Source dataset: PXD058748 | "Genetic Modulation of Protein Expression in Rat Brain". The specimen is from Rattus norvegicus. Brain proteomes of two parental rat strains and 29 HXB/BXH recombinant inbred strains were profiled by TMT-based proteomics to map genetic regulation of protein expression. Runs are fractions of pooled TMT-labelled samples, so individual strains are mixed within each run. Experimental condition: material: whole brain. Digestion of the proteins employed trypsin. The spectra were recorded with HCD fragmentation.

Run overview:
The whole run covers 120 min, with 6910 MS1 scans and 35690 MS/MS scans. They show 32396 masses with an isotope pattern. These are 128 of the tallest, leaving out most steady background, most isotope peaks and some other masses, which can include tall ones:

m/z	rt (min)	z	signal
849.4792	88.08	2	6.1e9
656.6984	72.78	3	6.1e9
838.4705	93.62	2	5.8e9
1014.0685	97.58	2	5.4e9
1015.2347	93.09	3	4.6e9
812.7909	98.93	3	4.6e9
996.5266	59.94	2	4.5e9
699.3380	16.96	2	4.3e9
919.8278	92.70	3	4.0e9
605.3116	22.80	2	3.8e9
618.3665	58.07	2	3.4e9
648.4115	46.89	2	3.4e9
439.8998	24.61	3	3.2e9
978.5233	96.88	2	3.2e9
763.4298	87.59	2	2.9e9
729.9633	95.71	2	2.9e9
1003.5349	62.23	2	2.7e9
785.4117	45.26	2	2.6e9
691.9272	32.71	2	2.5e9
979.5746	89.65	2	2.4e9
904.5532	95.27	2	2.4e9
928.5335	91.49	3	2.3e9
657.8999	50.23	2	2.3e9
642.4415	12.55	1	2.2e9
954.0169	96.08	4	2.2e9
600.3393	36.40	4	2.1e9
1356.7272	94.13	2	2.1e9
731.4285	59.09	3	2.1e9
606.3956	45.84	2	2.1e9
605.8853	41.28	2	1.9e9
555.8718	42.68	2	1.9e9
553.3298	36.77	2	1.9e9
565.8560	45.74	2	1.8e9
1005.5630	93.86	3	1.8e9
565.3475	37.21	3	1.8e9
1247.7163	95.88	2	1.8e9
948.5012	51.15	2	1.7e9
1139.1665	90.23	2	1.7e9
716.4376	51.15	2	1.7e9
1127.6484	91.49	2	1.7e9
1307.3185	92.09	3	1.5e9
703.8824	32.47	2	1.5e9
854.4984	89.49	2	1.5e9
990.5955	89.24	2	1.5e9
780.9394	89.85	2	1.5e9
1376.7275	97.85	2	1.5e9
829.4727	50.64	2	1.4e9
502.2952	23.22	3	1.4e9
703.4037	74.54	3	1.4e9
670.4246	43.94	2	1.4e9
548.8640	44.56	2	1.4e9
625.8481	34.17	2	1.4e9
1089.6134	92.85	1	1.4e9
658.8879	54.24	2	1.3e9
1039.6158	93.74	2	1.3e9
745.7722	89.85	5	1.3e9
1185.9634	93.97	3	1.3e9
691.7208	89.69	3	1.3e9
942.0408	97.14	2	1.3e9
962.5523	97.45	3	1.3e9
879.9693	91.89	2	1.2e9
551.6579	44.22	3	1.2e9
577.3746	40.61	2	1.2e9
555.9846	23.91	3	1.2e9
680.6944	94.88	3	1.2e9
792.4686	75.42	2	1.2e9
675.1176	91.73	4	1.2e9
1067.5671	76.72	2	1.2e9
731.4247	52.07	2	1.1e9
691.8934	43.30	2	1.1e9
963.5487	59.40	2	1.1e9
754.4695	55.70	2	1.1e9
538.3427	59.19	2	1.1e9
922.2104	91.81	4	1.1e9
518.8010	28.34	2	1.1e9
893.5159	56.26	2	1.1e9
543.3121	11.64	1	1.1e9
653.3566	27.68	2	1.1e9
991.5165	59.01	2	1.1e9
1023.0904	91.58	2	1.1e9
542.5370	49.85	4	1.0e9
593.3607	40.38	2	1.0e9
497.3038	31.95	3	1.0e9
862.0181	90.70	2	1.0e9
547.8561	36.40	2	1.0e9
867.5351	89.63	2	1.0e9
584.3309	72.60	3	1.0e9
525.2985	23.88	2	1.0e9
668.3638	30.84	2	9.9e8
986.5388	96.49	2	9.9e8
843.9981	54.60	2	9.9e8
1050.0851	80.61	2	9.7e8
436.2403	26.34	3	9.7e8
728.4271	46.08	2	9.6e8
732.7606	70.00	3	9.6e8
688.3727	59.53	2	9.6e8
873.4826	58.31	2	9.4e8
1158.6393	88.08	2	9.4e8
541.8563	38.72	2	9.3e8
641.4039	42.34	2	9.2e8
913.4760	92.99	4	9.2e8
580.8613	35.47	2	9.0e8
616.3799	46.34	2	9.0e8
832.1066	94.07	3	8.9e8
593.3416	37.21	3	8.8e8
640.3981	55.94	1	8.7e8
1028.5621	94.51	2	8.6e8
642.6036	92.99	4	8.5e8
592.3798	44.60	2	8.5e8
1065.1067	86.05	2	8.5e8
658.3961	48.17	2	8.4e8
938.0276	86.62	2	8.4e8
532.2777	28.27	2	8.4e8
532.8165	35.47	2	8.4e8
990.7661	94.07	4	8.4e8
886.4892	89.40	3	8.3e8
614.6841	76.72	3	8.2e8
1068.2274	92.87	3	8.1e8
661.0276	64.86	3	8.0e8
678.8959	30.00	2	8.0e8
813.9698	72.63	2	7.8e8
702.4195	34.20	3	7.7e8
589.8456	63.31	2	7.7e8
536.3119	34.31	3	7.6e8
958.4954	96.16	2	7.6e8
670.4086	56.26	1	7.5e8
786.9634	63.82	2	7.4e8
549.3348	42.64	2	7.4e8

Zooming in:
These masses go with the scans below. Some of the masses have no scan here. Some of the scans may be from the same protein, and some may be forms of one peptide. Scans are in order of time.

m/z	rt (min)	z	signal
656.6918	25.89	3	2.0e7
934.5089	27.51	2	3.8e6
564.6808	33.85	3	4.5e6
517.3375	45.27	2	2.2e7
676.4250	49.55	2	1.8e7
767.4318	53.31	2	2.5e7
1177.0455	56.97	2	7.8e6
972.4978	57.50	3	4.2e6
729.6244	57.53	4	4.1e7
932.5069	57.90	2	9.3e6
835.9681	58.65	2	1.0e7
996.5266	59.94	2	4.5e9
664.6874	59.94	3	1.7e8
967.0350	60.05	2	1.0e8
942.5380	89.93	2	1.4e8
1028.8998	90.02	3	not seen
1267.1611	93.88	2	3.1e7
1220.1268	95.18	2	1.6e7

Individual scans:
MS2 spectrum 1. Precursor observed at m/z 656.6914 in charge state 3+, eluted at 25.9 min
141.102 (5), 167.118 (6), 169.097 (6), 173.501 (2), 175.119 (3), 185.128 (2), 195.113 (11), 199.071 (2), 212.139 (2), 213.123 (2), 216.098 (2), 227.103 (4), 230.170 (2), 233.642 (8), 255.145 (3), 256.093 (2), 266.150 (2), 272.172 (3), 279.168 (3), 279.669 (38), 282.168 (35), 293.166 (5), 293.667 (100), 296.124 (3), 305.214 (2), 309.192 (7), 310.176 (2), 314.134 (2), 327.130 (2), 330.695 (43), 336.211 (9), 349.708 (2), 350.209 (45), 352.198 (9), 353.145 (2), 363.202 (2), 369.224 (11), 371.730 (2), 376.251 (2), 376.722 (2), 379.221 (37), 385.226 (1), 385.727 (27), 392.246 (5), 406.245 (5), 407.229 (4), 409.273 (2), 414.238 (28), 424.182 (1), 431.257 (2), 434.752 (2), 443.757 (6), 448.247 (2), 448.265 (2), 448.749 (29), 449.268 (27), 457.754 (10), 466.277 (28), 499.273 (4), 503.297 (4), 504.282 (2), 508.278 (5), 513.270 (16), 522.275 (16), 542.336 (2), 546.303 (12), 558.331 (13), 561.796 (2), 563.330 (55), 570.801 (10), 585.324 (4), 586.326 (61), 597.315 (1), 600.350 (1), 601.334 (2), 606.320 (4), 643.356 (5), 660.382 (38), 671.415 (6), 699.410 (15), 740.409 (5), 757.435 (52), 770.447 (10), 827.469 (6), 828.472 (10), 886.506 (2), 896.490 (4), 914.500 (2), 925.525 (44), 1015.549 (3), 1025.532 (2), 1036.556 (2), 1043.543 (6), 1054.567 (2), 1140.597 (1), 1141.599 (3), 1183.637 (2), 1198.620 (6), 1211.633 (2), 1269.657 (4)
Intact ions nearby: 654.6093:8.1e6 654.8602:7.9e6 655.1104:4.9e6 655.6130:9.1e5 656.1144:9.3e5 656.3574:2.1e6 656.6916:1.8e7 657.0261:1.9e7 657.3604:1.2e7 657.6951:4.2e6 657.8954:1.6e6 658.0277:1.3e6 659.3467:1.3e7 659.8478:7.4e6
Best match: (tmtpro)-SGHLAGSEPAPPPPPPR
Match confidence: 99%
Protein: Catenin delta 2 (Ctnnd2, F1M787)
What each peak is: internal PA-28 (141.102), internal PP-28 (167.118), internal PA (169.097), y1 (175.119), internal LA (185.128), internal PP (195.113), internal AGS (216.098), internal EP (227.103), y4^2 (233.642), y2-17 (255.145), internal PAP (266.150), y2 (272.172), y5^2 (282.168), b3^2 (293.667), internal SEP-18 (296.124), cleaved tag (305.214), internal SEP (314.134), y6^2 (330.695), b4^2 (350.209), y3-17 (352.198), internal PAPP (363.202), y3 (369.224), b5-18^2 (376.722), y7^2 (379.221), b5^2 (385.727), b1 (392.246), b6^2 (414.238), b2-18 (431.257), y4-18 (448.265), b7-18^2 (448.749), b2 (449.268), b7^2 (457.754), y4 (466.277), b8-18^2 (513.270), b8^2 (522.275), y5-17 (546.303), a3 (558.331), b9-18^2 (561.796), y5 (563.330), b9^2 (570.801), b3 (586.326), b10-18^2 (597.315), b10^2 (606.320), y6-17 (643.356), y6 (660.382), a4 (671.415), b4 (699.410), y7-17 (740.409), y7 (757.435), b5 (770.447), b6 (827.469), y8 (828.472), a7 (886.506), b7-18 (896.490), b7 (914.500), y9 (925.525), a8 (1015.549), b8-18 (1025.532), y10-18 (1036.556), b8 (1043.543), y10 (1054.567), b9 (1140.597), y11 (1141.599), a10 (1183.637), y12 (1198.620), b10 (1211.633), y13 (1269.657)

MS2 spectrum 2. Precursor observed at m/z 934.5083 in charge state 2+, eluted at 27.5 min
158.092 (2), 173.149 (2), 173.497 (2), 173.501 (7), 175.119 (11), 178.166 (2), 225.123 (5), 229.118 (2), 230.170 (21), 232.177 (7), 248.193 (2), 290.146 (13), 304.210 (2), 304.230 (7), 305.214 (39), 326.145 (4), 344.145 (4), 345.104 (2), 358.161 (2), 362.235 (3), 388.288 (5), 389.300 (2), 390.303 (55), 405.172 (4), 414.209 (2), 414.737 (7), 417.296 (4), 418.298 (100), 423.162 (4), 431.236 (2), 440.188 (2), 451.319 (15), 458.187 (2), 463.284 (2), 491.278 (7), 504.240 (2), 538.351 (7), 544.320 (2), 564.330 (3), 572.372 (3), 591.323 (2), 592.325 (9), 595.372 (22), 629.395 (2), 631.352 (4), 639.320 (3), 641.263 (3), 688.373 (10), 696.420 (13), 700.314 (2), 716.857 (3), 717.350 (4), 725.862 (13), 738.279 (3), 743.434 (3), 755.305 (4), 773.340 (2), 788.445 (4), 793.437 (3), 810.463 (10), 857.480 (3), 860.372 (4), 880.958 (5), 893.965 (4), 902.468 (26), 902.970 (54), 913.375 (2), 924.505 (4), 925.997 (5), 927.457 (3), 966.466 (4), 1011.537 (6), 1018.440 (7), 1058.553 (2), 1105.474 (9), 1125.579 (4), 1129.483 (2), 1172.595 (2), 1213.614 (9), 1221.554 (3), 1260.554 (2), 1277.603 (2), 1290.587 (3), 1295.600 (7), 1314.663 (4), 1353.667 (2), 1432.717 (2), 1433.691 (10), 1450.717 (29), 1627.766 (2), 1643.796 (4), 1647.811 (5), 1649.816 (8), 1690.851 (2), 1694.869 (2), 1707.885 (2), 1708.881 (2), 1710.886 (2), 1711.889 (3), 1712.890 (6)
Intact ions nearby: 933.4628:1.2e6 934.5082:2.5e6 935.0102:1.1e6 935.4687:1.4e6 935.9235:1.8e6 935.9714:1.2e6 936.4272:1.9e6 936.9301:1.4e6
Best match: (tmtpro)-LPGGNNSNNTGSK(tmtpro)
Match confidence: 99%
Protein: Catenin delta 2 (Ctnnd2, F1M787)
What each peak is: cleaved tag (305.214), internal PGGN (326.145), a1 (390.303), b1 (418.298), internal PGGNN (440.188), y1 (451.319), y2 (538.351), b3 (572.372), y3 (595.372), b4 (629.395), y4 (696.420), y12-18^2 (716.857), y12-17^2 (717.350), y12^2 (725.862), b5 (743.434), y5-17 (793.437), y5 (810.463), b6 (857.480), y6 (924.505), p-17^2 (925.997), y7 (1011.537), b8 (1058.553), y8 (1125.579), b9 (1172.595), y11 (1353.667), y12-18 (1432.717), y12-17 (1433.691), y12 (1450.717)

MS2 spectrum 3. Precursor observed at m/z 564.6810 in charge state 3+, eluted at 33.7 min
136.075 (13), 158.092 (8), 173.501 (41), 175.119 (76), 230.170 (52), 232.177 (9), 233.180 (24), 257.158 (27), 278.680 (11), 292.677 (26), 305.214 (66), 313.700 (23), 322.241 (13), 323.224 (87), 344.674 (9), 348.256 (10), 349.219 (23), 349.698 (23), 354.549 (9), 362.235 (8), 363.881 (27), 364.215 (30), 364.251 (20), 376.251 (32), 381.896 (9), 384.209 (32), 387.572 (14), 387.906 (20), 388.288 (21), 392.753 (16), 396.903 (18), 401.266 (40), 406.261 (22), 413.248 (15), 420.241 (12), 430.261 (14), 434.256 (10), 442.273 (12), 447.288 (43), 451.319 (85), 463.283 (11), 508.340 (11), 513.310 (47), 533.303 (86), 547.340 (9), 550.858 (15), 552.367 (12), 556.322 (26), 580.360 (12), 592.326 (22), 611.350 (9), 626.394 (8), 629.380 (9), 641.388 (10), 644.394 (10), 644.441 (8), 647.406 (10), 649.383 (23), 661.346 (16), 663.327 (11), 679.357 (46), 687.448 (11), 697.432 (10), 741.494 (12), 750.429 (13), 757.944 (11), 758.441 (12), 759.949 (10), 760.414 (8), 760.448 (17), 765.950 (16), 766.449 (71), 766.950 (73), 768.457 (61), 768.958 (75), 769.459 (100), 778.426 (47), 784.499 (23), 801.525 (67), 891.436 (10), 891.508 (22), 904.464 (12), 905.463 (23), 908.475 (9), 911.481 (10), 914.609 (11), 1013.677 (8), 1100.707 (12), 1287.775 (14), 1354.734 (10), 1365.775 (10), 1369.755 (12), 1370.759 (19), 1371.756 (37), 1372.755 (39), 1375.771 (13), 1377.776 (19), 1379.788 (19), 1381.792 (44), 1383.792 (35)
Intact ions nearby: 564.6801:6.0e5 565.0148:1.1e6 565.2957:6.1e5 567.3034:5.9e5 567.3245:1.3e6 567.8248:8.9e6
Best match: (tmtpro)-TGESVLPPK(tmtpro)R
Match confidence: 99%
Protein: Proline-rich coiled-coil 2C (Prrc2c, A0ABK0LXS5)
What each peak is: y1-17 (158.092), y1 (175.119), cleaved tag (305.214), y4-17^2 (392.753), y4^2 (401.266), b1 (406.261), b2 (463.283), y7^2 (550.858), b3 (592.326), b4-18 (661.346), b4 (679.357), y3-17 (687.448), a5 (750.429), b5-18 (760.414), b5 (778.426), y4-17 (784.499), y4 (801.525), b6 (891.508), y5 (914.609), y6 (1013.677), y7 (1100.707)

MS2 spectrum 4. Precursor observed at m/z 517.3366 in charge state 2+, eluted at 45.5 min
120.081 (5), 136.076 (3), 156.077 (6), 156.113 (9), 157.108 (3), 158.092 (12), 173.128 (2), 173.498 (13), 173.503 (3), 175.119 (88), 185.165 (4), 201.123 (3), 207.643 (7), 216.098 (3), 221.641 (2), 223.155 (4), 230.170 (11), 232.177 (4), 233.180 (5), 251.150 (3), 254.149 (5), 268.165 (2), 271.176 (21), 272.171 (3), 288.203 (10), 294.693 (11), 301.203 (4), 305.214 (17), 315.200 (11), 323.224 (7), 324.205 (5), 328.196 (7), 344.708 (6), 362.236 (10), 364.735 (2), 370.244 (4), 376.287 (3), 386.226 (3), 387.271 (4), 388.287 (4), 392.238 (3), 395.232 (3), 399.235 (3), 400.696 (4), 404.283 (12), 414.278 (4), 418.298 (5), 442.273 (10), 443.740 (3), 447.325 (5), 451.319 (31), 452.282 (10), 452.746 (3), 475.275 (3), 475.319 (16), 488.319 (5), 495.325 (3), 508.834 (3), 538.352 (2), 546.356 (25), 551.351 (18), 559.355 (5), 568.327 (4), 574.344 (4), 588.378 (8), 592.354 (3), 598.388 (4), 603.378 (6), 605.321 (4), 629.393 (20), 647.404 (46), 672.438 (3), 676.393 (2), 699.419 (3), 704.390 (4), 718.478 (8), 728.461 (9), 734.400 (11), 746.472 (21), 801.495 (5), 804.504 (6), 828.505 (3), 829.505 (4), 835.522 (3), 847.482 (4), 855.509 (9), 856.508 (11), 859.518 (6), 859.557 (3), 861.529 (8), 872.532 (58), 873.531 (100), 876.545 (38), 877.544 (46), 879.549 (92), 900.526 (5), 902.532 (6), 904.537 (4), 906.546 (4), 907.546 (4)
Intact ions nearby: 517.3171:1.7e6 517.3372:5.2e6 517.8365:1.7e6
Best match: (tmtpro)-GLATVIR
Match confidence: 90%
Protein: Staphylococcal nuclease domain-containing protein 1 (Snd1, Q66X93)
What each peak is: y1-18 (157.108), y1-17 (158.092), y1 (175.119), y2-17 (271.176), y2 (288.203), cleaved tag (305.214), b1 (362.236), y3-17 (370.244), y3 (387.271), a2 (447.325), b2 (475.319), y4 (488.319), b3 (546.356), y5 (559.355), b4-18 (629.393), b4 (647.404), y6 (672.438), a5 (718.478), b5-18 (728.461), b5 (746.472), b6 (859.557)

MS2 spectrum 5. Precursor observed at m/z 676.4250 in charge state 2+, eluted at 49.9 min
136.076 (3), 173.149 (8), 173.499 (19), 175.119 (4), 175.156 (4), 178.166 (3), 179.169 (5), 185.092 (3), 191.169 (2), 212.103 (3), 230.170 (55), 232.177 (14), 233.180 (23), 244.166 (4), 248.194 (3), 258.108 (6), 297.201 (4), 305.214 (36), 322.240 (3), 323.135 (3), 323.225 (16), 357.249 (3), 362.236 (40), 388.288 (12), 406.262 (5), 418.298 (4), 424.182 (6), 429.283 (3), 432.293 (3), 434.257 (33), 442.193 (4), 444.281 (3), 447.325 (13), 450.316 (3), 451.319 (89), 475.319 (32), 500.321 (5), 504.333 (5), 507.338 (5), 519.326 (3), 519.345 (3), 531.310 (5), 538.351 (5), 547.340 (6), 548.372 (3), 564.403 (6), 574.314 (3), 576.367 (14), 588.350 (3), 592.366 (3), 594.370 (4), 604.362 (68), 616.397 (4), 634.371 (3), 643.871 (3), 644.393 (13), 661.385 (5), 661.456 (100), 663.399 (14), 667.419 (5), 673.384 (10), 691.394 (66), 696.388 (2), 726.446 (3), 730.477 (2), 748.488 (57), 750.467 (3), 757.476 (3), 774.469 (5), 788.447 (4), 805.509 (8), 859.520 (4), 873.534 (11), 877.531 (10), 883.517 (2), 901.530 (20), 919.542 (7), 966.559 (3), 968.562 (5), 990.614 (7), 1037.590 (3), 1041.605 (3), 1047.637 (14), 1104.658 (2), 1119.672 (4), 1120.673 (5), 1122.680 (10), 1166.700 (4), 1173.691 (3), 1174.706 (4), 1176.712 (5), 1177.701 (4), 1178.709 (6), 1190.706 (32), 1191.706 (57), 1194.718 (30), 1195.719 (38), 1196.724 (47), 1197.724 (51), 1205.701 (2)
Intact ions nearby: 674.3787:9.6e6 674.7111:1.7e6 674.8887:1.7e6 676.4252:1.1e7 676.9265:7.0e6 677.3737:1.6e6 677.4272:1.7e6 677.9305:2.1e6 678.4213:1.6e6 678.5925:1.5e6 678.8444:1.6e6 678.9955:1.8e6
Best match: (tmtpro)-GLESPLK(tmtpro)
Match confidence: 95%
Protein: Inositol polyphosphate-5-phosphatase F (Inpp5f, A0A8I5ZLP4)
What each peak is: internal SP (185.092), cleaved tag (305.214), b1 (362.236), a2 (447.325), y1 (451.319), b2 (475.319), y2 (564.403), a3 (576.367), b3 (604.362), y3 (661.456), a4 (663.399), p-18^2 (667.419), b4-18 (673.384), b4 (691.394), y4-18 (730.477), y4 (748.488), b5 (788.447), y5-18 (859.520), a6 (873.534), y5 (877.531), b6-18 (883.517), b6 (901.530), y6 (990.614)

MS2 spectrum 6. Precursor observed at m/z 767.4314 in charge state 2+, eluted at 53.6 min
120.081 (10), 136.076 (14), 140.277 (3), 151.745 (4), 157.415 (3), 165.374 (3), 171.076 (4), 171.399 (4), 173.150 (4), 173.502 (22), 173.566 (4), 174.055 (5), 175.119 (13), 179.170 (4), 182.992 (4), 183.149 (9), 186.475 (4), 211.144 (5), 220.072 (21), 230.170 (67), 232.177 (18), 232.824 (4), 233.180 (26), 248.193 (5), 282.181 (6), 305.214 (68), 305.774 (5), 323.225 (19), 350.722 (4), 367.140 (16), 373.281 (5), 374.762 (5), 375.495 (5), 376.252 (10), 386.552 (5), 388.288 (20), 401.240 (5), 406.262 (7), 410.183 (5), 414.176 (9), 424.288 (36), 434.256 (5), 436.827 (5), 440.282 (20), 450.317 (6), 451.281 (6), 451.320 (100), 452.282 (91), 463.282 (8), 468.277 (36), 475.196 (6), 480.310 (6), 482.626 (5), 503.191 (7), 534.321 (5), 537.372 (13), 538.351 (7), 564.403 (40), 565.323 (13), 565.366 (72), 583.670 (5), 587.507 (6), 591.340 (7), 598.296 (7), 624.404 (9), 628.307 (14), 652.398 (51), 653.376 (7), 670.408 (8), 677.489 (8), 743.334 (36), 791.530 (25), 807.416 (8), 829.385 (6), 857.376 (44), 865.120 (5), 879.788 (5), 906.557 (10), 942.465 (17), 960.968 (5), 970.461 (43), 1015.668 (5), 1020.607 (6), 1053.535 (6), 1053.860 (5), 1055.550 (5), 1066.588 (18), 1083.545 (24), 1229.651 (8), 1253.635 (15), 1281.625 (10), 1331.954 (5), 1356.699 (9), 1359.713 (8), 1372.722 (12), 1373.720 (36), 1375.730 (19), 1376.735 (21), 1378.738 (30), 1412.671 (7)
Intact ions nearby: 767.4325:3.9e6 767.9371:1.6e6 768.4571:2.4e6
Best match: (tmtpro)-YC(cam)DNLLK(tmtpro)
Match confidence: 99%
Protein: Cullin 2 (Cul2, D4A0H4)
What each peak is: imm(Y) (136.076), cleaved tag (305.214), a1 (440.282), y1 (451.320), b1 (468.277), internal C(cam)DNL (503.191), y2 (564.403), b2 (628.307), y3 (677.489), b3 (743.334), y4 (791.530), a4 (829.385), b4 (857.376), y5 (906.557), a5 (942.465), b5 (970.461), a6 (1055.550), y6 (1066.588), b6 (1083.545)

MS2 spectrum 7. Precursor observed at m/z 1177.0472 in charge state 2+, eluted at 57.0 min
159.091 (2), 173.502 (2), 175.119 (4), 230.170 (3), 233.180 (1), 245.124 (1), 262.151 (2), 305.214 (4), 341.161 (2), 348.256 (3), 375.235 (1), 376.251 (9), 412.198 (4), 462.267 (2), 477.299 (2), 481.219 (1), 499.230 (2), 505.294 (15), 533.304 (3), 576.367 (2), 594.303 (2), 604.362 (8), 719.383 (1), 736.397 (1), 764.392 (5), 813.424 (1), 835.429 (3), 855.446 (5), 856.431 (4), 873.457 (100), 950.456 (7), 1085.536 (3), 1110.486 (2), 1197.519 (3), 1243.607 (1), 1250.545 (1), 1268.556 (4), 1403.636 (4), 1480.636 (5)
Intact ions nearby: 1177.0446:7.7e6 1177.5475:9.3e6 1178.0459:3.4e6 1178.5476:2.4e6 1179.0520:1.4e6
Best match: (tmtpro)-AEVC(cam)ADC(cam)SAPDPGWASISR
Match confidence: 99%
Protein: ARF GTPase-activating protein GIT1 (Git1, Q9Z272)
What each peak is: imm(W) (159.091), y1 (175.119), y2-17 (245.124), y2 (262.151), cleaved tag (305.214), internal PGW (341.161), a1 (348.256), y3 (375.235), b1 (376.251), internal PGWA (412.198), y4 (462.267), a2 (477.299), internal PGWAS (499.230), b2 (505.294), y5 (533.304), a3 (576.367), b3 (604.362), y6 (719.383), a4 (736.397), b4 (764.392), b5 (835.429), y8-18 (855.446), y8-17 (856.431), y8 (873.457), b6 (950.456), y10 (1085.536), b7 (1110.486), b8 (1197.519), y12 (1243.607), b9-18 (1250.545), b9 (1268.556), y13 (1403.636), b11 (1480.636)

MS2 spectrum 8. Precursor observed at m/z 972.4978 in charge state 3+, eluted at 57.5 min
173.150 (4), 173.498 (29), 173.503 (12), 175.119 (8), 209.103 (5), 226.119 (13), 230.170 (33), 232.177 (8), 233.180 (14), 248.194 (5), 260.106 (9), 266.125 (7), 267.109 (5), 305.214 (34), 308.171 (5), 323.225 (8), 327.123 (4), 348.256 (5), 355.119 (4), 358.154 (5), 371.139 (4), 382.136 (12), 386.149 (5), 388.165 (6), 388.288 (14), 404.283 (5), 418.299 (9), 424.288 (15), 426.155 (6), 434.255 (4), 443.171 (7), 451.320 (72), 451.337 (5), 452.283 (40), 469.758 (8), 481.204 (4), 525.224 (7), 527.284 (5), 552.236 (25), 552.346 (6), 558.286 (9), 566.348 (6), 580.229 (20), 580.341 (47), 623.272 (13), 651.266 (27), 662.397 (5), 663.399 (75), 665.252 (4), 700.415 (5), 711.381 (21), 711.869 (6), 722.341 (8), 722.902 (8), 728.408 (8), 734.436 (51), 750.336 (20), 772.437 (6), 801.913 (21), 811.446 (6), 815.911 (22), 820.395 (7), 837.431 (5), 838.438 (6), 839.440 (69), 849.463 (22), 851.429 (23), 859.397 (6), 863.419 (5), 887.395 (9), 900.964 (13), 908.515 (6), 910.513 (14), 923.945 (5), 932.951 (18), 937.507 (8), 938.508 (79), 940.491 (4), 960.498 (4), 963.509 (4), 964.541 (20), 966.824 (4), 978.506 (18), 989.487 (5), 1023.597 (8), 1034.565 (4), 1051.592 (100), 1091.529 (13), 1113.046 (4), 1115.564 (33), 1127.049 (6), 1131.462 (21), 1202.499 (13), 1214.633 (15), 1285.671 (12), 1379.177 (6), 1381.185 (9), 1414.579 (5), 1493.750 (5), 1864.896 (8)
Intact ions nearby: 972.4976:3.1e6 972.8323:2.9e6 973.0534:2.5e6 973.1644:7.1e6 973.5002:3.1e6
Best match: (tmtpro)-FQMQVLPQC(cam)GHAVHEDAPDK(tmtpro)
Match confidence: 99%
Protein: Protein phosphatase methylesterase 1 (Ppme1, Q4FZT2)
What each peak is: internal HA (209.103), internal PQ (226.119), internal QM (260.106), internal GHA (266.125), internal HE (267.109), cleaved tag (305.214), internal HAV (308.171), internal C(cam)GH (355.119), internal HED (382.136), internal PQC(cam) (386.149), internal QMQ (388.165), a1 (424.288), internal C(cam)GHA (426.155), internal PQC(cam)G (443.171), y1 (451.320), b1 (452.283), internal VHED (481.204), a2 (552.346), y7^2 (558.286), y2 (566.348), internal PQC(cam)GH (580.229), b2 (580.341), internal PQC(cam)GHA (651.266), y3 (663.399), b3 (711.381), y10^2 (711.869), y4 (734.436), a4 (811.446), b11^2 (815.911), y12^2 (820.395), b4 (839.440), y5 (849.463), b12^2 (851.429), b13^2 (900.964), a5 (910.513), y14-18^2 (923.945), y14^2 (932.951), b5 (938.508), y6-18 (960.498), p-17^3 (966.824), y6 (978.506), y15^2 (989.487), a6 (1023.597), b6-17 (1034.565), b6 (1051.592), b16^2 (1091.529), y7 (1115.564), b17^2 (1127.049), y8 (1214.633), y9 (1285.671), b10 (1493.750), y14 (1864.896)

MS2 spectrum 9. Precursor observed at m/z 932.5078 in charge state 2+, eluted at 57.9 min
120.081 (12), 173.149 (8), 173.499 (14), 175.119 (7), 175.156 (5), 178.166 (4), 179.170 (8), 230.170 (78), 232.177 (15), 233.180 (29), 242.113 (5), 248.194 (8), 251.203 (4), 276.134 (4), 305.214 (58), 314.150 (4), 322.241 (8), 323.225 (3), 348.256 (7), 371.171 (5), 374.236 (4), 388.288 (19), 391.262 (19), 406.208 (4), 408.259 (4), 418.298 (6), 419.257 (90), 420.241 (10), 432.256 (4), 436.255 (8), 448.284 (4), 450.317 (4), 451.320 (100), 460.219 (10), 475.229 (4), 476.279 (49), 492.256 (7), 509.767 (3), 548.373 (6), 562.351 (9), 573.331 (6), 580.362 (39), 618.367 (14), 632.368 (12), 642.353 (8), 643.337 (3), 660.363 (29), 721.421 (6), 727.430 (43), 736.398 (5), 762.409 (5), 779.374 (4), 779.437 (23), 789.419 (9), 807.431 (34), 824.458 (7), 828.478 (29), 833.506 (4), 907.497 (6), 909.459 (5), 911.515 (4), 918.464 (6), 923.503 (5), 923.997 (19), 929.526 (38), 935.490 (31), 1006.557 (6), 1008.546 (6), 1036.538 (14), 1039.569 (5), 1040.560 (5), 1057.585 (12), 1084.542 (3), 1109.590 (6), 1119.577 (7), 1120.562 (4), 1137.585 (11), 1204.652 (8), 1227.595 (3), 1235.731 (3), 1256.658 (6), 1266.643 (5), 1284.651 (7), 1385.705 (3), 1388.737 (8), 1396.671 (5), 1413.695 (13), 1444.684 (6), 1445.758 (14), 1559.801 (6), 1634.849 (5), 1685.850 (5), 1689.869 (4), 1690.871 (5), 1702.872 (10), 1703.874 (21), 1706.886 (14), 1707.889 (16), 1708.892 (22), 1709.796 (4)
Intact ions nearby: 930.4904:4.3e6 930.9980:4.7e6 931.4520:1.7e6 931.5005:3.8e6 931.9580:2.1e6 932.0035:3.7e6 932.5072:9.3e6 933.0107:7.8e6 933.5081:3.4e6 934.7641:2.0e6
Best match: (tmtpro)-NGPSFQTTFEK(tmtpro)
Match confidence: 99%
Protein: Vacuolar protein sorting 13 homolog C (Vps13c, A0A8I5ZMR7)
What each peak is: imm(F) (120.081), internal GPS (242.113), internal FQ (276.134), cleaved tag (305.214), a1 (391.262), b1 (419.257), a2 (448.284), y1 (451.320), internal PSFQ (460.219), b2 (476.279), y2-18 (562.351), b3 (573.331), y2 (580.362), a4 (632.368), b4-18 (642.353), b4-17 (643.337), b4 (660.363), y3 (727.430), a5 (779.437), b5-18 (789.419), b5 (807.431), y4 (828.478), a6 (907.497), y5-18 (911.515), b6-17 (918.464), p-18^2 (923.503), p-17^2 (923.997), y5 (929.526), b6 (935.490), a7 (1008.546), b7 (1036.538), y6-18 (1039.569), y6-17 (1040.560), y6 (1057.585), a8 (1109.590), b8-18 (1119.577), b8-17 (1120.562), b8 (1137.585), y7 (1204.652), a9 (1256.658), b9-18 (1266.643), b9 (1284.651), a10 (1385.705), y9 (1388.737), b10-17 (1396.671), b10 (1413.695), y10 (1445.758)

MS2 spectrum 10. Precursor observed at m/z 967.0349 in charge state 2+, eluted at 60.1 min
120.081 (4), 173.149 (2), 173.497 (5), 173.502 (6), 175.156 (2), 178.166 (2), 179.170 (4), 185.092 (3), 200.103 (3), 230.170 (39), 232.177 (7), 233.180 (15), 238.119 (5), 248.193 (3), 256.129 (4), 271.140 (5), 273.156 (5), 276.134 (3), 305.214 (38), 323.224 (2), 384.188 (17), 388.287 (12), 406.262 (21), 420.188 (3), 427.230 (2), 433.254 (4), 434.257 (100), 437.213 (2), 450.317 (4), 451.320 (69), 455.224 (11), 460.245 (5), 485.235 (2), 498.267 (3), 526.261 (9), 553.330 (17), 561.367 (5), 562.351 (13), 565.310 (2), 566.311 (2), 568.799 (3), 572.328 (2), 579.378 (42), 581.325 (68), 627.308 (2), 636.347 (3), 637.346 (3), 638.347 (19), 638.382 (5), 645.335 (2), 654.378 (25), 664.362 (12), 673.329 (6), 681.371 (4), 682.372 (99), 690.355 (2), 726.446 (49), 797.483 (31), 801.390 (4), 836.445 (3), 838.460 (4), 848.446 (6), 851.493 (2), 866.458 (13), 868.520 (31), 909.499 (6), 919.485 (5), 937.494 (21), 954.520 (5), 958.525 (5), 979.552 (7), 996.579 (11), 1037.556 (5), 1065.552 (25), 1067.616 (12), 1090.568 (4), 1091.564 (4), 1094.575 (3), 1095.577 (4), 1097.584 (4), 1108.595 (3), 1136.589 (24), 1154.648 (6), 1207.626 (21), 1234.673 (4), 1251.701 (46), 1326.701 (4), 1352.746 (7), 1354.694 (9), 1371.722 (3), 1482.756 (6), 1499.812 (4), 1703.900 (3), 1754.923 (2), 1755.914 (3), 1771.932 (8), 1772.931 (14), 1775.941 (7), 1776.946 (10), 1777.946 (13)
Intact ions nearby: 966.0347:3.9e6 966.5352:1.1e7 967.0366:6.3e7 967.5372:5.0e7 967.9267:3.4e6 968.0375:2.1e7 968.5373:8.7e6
Best match: (tmtpro)-EFTPSAQAAFQK(tmtpro)
Match confidence: 99%
Protein: a variant or close relative of Hemoglobin subunit beta-2 (P11517)
What each peak is: imm(F) (120.081), internal PS (185.092), internal AQ (200.103), internal PSA-18 (238.119), internal PSA (256.129), internal AQA (271.140), internal FQ (276.134), cleaved tag (305.214), internal PSAQ (384.188), a1 (406.262), b1 (434.257), y1 (451.320), internal PSAQA (455.224), internal PSAQAA (526.261), a2 (553.330), y2-18 (561.367), y2-17 (562.351), y2 (579.378), b2 (581.325), a3 (654.378), b3-18 (664.362), b3 (682.372), y3 (726.446), y4 (797.483), a5 (838.460), b5-18 (848.446), y5-17 (851.493), b5 (866.458), y5 (868.520), a6 (909.499), b6-18 (919.485), b6 (937.494), p-17^2 (958.525), y6-17 (979.552), y6 (996.579), a7 (1037.556), b7 (1065.552), y7 (1067.616), a8 (1108.595), b8 (1136.589), y8 (1154.648), b9 (1207.626), y9-17 (1234.673), y9 (1251.701), a10 (1326.701), y10 (1352.746), b10 (1354.694), b11 (1482.756), y11 (1499.812)

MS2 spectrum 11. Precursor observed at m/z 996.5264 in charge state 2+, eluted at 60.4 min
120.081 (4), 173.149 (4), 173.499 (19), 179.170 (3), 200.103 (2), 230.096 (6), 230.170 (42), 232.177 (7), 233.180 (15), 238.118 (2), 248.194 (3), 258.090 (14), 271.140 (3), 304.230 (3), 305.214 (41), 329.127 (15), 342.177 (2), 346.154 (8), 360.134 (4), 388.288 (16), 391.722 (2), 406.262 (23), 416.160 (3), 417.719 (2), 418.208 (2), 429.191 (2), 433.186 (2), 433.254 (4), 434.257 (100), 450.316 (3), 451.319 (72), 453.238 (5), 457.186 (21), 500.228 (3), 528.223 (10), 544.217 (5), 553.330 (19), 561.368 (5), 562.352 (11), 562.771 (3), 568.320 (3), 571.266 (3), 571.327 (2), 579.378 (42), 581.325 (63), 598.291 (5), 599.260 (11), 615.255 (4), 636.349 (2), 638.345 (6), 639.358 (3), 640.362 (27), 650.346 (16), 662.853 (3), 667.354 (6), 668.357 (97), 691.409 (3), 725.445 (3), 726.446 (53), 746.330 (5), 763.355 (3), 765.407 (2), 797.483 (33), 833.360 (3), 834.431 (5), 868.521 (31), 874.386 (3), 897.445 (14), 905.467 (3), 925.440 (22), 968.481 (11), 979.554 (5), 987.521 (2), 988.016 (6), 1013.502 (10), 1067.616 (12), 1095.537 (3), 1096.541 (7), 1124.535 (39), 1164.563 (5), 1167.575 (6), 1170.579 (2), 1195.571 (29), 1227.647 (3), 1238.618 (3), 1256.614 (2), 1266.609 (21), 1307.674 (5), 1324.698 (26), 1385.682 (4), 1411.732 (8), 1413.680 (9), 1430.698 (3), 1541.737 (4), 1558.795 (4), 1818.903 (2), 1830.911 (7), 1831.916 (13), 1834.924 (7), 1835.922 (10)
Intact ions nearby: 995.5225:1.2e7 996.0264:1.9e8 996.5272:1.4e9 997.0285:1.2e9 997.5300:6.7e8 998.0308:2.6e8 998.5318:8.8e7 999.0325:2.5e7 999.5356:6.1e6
Best match: (tmtpro)-EFSPC(cam)AQAAFQK(tmtpro)
Match confidence: 99%
Protein: a variant or close relative of Hemoglobin subunit beta-2 (P11517)
What each peak is: imm(F) (120.081), internal AQ (200.103), internal PC(cam)-28 (230.096), internal PC(cam) (258.090), internal AQA (271.140), cleaved tag (305.214), internal PC(cam)A (329.127), internal AQAA (342.177), internal C(cam)AQ (360.134), a1 (406.262), internal SPC(cam)A (416.160), internal QAAF (418.208), b1 (434.257), y1 (451.319), internal PC(cam)AQ (457.186), internal PC(cam)AQA (528.223), a2 (553.330), y2-18 (561.368), y2-17 (562.352), y2 (579.378), b2 (581.325), internal PC(cam)AQAA (599.260), a3 (640.362), b3-18 (650.346), y9^2 (662.853), b3 (668.357), y3 (726.446), b4 (765.407), y4 (797.483), y5 (868.521), a5 (897.445), b5 (925.440), y6-17 (979.554), p-18^2 (987.521), p-17^2 (988.016), y7 (1067.616), a7 (1096.541), b7 (1124.535), a8 (1167.575), b8 (1195.571), y8 (1227.647), a9 (1238.618), b9 (1266.609), y9-17 (1307.674), y9 (1324.698), a10 (1385.682), y10 (1411.732), b10 (1413.680), b11 (1541.737), y11 (1558.795)

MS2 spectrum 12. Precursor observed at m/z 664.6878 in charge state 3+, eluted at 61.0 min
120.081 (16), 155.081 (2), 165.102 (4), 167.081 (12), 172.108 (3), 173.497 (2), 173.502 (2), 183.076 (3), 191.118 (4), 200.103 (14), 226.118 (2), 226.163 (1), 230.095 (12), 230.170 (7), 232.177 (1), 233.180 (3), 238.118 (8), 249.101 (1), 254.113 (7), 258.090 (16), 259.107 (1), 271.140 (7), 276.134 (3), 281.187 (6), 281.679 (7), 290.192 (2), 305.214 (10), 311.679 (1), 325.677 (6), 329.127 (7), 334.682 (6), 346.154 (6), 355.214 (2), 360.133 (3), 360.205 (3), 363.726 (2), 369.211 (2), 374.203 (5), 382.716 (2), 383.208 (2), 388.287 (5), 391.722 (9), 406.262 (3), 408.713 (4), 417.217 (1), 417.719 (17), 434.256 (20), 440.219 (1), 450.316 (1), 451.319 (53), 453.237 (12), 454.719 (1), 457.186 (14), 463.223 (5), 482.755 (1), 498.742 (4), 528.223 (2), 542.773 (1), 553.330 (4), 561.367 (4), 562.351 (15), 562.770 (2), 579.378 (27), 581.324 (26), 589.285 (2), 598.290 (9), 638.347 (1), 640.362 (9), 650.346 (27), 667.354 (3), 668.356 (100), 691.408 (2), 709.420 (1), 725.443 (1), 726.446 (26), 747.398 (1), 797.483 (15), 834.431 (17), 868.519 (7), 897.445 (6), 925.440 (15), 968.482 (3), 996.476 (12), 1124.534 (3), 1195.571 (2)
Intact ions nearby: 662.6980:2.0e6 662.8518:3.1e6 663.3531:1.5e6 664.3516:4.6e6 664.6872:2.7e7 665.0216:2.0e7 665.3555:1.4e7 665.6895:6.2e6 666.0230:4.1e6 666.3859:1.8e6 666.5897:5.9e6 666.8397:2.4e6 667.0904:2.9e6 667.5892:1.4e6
Same neutral mass as scan 11, in a different charge state. Recurring here: that scan's b5, b7, b8, y1, y2, y3, y4 and y5.
Best match: (tmtpro)-EFSPC(cam)AQAAFQK(tmtpro)
Match confidence: 99%
Protein: a variant or close relative of Hemoglobin subunit beta-2 (P11517)
What each peak is: imm(F) (120.081), internal AQ-28 (172.108), internal AQ (200.103), y1^2 (226.163), internal PC(cam)-28 (230.095), internal PC(cam) (258.090), internal AQA (271.140), internal FQ (276.134), y2-17^2 (281.679), y2^2 (290.192), cleaved tag (305.214), internal PC(cam)A (329.127), y3-17^2 (355.214), internal C(cam)AQ (360.133), y3^2 (363.726), a1 (406.262), b1 (434.256), y1 (451.319), internal PC(cam)AQ (457.186), internal PC(cam)AQA (528.223), a2 (553.330), y2-18 (561.367), y2-17 (562.351), y2 (579.378), b2 (581.324), a3 (640.362), b3-18 (650.346), b3 (668.356), y3-17 (709.420), y3 (726.446), b4-18 (747.398), y4 (797.483), y5 (868.519), a5 (897.445), b5 (925.440), a6 (968.482), b6 (996.476), b7 (1124.534), b8 (1195.571)

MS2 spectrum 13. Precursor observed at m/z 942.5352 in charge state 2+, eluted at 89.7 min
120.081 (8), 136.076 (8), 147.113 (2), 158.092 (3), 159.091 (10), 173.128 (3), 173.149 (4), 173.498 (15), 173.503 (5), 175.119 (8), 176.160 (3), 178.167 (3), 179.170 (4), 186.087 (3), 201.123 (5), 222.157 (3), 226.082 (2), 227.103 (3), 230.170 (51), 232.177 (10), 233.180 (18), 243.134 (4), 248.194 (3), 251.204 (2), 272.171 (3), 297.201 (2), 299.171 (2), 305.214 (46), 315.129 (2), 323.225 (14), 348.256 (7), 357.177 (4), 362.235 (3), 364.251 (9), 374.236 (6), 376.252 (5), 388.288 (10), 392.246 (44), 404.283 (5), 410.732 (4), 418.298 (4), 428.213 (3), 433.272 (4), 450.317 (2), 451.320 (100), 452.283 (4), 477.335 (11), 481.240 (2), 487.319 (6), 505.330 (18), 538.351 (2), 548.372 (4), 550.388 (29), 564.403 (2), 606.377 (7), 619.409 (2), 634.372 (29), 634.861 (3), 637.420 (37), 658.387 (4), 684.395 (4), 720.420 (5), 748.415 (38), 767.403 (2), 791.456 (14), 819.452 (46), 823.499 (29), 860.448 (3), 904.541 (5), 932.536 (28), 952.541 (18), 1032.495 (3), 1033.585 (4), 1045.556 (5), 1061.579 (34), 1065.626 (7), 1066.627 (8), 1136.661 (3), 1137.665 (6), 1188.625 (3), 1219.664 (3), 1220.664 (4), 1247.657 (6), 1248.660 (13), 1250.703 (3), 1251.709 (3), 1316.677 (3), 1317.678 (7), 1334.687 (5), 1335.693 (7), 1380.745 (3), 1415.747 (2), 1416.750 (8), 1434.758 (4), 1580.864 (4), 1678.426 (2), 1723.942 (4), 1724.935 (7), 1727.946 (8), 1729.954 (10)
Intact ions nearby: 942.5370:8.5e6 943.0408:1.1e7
Best match: (tmtpro)-SLENAIEWSVK(tmtpro)
Match confidence: 99%
Protein: Protein phosphatase methylesterase 1 (Ppme1, Q4FZT2)
What each peak is: internal NA-28 (158.092), imm(W) (159.091), internal NA (186.087), internal LE (243.134), internal NAI (299.171), cleaved tag (305.214), internal ENA (315.129), internal LEN (357.177), a1 (364.251), b1 (392.246), internal LENA (428.213), y1 (451.320), a2 (477.335), b2-18 (487.319), b2 (505.330), y2 (550.388), a3 (606.377), y3-18 (619.409), b3 (634.372), y3 (637.420), a4 (720.420), b4 (748.415), a5 (791.456), b5 (819.452), y4 (823.499), a6 (904.541), b6 (932.536), y5 (952.541), a7 (1033.585), b7 (1061.579), y6 (1065.626), y6 isotope (1066.627), y7 (1136.661), a8 (1219.664), b8 (1247.657), y8 (1250.703), y8 isotope (1251.709), b9-18 (1316.677), b9 (1334.687), b9 isotope (1335.693), b10-18 (1415.747)

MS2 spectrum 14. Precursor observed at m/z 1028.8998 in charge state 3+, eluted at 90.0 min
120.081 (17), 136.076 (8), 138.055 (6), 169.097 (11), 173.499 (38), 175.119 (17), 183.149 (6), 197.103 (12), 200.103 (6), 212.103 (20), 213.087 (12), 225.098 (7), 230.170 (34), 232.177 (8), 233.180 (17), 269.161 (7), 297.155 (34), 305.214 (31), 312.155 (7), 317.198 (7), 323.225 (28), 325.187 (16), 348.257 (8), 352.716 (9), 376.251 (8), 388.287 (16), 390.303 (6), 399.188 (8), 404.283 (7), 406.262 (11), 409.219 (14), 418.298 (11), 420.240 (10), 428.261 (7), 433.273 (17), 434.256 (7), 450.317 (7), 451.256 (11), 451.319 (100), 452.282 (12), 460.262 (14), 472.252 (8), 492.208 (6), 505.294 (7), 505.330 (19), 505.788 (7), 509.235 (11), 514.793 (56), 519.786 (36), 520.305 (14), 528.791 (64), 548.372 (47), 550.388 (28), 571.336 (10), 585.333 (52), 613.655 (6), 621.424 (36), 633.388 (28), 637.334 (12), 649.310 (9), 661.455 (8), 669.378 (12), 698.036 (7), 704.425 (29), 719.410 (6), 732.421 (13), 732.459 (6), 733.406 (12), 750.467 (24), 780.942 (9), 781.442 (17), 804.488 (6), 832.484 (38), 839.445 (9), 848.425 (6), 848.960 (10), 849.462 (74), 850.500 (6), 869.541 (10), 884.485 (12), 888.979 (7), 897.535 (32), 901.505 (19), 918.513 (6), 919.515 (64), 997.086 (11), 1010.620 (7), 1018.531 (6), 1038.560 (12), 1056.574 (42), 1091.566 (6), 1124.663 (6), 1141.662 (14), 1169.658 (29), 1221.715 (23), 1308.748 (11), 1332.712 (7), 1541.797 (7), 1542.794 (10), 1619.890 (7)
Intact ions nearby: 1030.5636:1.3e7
Best match: (tmtpro)-QSLAQSHLPAQPDVSPNIFEAVK(tmtpro)
Match confidence: 99%
Protein: Citron rho-interacting kinase (Cit, E9PSL7)
What each peak is: imm(F) (120.081), internal PA (169.097), internal SH-28 (197.103), internal AQ (200.103), internal PN (212.103), internal PD (213.087), internal SH (225.098), internal PAQ (297.155), cleaved tag (305.214), internal PDV (312.155), internal PNI (325.187), internal PDVS (399.188), b1 (433.273), y1 (451.319), internal PNIF (472.252), internal PAQPD (509.235), b7-18^2 (519.786), b2 (520.305), b7^2 (528.791), y2 (550.388), b8^2 (585.333), y3 (621.424), b3 (633.388), b10^2 (669.378), b4 (704.425), y4-18 (732.459), b11^2 (733.406), y4 (750.467), a5 (804.488), b5 (832.484), b13^2 (839.445), b14^2 (888.979), y5 (897.535), b6-18 (901.505), b6 (919.515), y6 (1010.620), b7-18 (1038.560), b7 (1056.574), y7 (1124.663), a8 (1141.662), b8 (1169.658), y8 (1221.715), y9 (1308.748), y12 (1619.890)

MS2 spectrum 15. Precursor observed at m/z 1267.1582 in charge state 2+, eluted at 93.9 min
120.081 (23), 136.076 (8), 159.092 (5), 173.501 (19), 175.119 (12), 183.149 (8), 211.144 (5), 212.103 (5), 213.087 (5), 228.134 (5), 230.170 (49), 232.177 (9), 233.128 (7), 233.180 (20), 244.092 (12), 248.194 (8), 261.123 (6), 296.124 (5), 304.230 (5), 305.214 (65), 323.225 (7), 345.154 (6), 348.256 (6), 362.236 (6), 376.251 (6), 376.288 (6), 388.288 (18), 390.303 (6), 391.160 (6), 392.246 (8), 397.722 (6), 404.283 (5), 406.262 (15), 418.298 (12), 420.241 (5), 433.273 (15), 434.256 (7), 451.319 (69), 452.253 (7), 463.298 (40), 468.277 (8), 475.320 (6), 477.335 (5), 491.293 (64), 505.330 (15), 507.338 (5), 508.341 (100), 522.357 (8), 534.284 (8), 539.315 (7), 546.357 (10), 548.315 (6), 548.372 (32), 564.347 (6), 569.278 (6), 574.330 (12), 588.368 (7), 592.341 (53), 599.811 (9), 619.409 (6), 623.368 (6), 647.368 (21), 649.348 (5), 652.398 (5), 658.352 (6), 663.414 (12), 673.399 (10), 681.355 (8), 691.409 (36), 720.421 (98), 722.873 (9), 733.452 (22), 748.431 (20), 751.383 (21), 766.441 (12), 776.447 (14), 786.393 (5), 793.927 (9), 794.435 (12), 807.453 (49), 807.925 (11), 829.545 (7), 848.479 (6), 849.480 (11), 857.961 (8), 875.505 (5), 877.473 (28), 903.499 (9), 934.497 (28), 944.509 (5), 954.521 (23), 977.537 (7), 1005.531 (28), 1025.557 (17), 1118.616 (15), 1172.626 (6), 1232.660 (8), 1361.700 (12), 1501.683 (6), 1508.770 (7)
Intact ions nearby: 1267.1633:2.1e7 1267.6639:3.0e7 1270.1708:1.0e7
Best match: (tmtpro)-WTVGEGALNEFAFSPDGK(tmtpro)
Match confidence: 99%
Protein: WD repeat domain 20 (Wdr20, A0A8I6A891)
What each peak is: imm(F) (120.081), imm(W) (159.092), internal PD (213.087), internal LN (228.134), internal NE (244.092), cleaved tag (305.214), internal NEF (391.160), y1 (451.319), a1 (463.298), b1 (491.293), y2 (508.341), a2 (564.347), b2-18 (574.330), b2 (592.341), y3 (623.368), a3 (663.414), b3-18 (673.399), b3 (691.409), y4 (720.421), b4 (748.431), y5 (807.453), a5 (849.480), b5 (877.473), b6 (934.497), y6 (954.521), a7 (977.537), b7 (1005.531), y7 (1025.557), b8 (1118.616), y8 (1172.626), b9 (1232.660), b10 (1361.700), b11 (1508.770)

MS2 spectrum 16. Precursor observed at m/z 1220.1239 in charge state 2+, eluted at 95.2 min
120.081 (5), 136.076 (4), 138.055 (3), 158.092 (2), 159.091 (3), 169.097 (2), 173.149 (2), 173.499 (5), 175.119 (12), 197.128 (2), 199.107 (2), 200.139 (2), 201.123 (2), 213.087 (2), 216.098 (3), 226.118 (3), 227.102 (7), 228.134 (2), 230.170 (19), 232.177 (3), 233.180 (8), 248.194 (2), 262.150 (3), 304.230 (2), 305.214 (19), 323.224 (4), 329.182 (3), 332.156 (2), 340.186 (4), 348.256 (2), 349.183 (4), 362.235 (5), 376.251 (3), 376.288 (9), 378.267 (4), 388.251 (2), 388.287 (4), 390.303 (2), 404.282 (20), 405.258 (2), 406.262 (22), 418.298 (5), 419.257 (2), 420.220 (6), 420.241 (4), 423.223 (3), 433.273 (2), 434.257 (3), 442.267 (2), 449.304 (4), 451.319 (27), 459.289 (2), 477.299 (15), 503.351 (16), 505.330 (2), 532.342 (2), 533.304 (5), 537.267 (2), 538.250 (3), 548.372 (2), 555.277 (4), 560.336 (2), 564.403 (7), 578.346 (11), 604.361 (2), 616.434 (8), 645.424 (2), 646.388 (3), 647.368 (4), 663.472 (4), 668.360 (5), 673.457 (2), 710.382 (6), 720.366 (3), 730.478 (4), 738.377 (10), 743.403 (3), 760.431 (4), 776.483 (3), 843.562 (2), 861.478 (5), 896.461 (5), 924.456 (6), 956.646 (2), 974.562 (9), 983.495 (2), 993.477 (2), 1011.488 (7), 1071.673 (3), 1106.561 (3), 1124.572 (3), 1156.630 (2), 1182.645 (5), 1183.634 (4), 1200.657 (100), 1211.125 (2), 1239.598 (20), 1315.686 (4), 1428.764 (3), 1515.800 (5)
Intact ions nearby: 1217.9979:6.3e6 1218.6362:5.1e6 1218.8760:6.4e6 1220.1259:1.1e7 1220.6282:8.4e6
Best match: (tmtpro)-TATC(cam)WSLDPELTNILASSR
Match confidence: 99%
Protein: Angiotensin-converting enzyme (Ace, P47820)
What each peak is: y1-17 (158.092), imm(W) (159.091), y1 (175.119), internal PE-28 (199.107), internal NI-28 (200.139), internal SL (201.123), internal DP (213.087), internal TN (216.098), internal PE (227.102), internal NI (228.134), y2 (262.150), cleaved tag (305.214), internal LTN (329.182), y3-17 (332.156), internal PEL (340.186), y3 (349.183), a1 (378.267), b1 (406.262), y4 (420.220), internal LTNI (442.267), a2 (449.304), b2-18 (459.289), b2 (477.299), y5 (533.304), internal PELTN (555.277), b3-18 (560.336), b3 (578.346), y6 (646.388), internal PELTNI (668.360), a4 (710.382), b4-18 (720.366), b4 (738.377), y7-17 (743.403), y7 (760.431), y8 (861.478), a5 (896.461), b5 (924.456), y9 (974.562), a6 (983.495), b6-18 (993.477), b6 (1011.488), b7-18 (1106.561), b7 (1124.572), y11-18 (1182.645), y11-17 (1183.634), y11 (1200.657), p-18^2 (1211.125), b8 (1239.598), y12 (1315.686), y13 (1428.764), y14 (1515.800)

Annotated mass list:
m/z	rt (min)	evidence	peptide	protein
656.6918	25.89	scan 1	(tmtpro)-SGHLAGSEPAPPPPPPR	Ctnnd2
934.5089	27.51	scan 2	(tmtpro)-LPGGNNSNNTGSK(tmtpro)	Ctnnd2
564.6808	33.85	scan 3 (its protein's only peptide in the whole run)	(tmtpro)-TGESVLPPK(tmtpro)R	Prrc2c (rests on one peptide)
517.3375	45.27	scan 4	(tmtpro)-GLATVIR	Snd1
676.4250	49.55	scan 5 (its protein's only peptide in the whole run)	(tmtpro)-GLESPLK(tmtpro)	Inpp5f (rests on one peptide)
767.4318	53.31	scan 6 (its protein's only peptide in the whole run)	(tmtpro)-YC(cam)DNLLK(tmtpro)	Cul2 (rests on one peptide)
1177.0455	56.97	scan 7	(tmtpro)-AEVC(cam)ADC(cam)SAPDPGWASISR	Git1
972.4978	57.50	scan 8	(tmtpro)-FQMQVLPQC(cam)GHAVHEDAPDK(tmtpro)	Ppme1
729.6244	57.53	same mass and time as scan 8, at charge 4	(tmtpro)-FQMQVLPQC(cam)GHAVHEDAPDK(tmtpro)	Ppme1
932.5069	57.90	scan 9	(tmtpro)-NGPSFQTTFEK(tmtpro)	Vps13c
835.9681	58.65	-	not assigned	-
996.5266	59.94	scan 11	(tmtpro)-EFSPC(cam)AQAAFQK(tmtpro)	a variant or close relative of Hemoglobin subunit beta-2 (P11517)
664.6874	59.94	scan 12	(tmtpro)-EFSPC(cam)AQAAFQK(tmtpro)	a variant or close relative of Hemoglobin subunit beta-2 (P11517)
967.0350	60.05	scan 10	(tmtpro)-EFTPSAQAAFQK(tmtpro)	a variant or close relative of Hemoglobin subunit beta-2 (P11517)
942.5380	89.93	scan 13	(tmtpro)-SLENAIEWSVK(tmtpro)	Ppme1
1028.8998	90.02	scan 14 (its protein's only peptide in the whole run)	(tmtpro)-QSLAQSHLPAQPDVSPNIFEAVK(tmtpro)	Cit (rests on one peptide)
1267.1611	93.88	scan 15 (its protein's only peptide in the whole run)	(tmtpro)-WTVGEGALNEFAFSPDGK(tmtpro)	Wdr20 (rests on one peptide)
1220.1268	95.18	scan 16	(tmtpro)-TATC(cam)WSLDPELTNILASSR	Ace

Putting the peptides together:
- Scans 1 and 2: 2 peptides of Catenin delta 2 (Ctnnd2, F1M787). These scans cover residues 210-226 and 963-975 of its 1247 residues.
- Scans 8 and 13: 2 peptides of Protein phosphatase methylesterase 1 (Ppme1, Q4FZT2). These scans cover residues 207-217 and 339-358 of its 386 residues.
- Scans 10, 11 and 12: 2 peptides of Hemoglobin subunit beta-2 (P11517) or of its close relatives.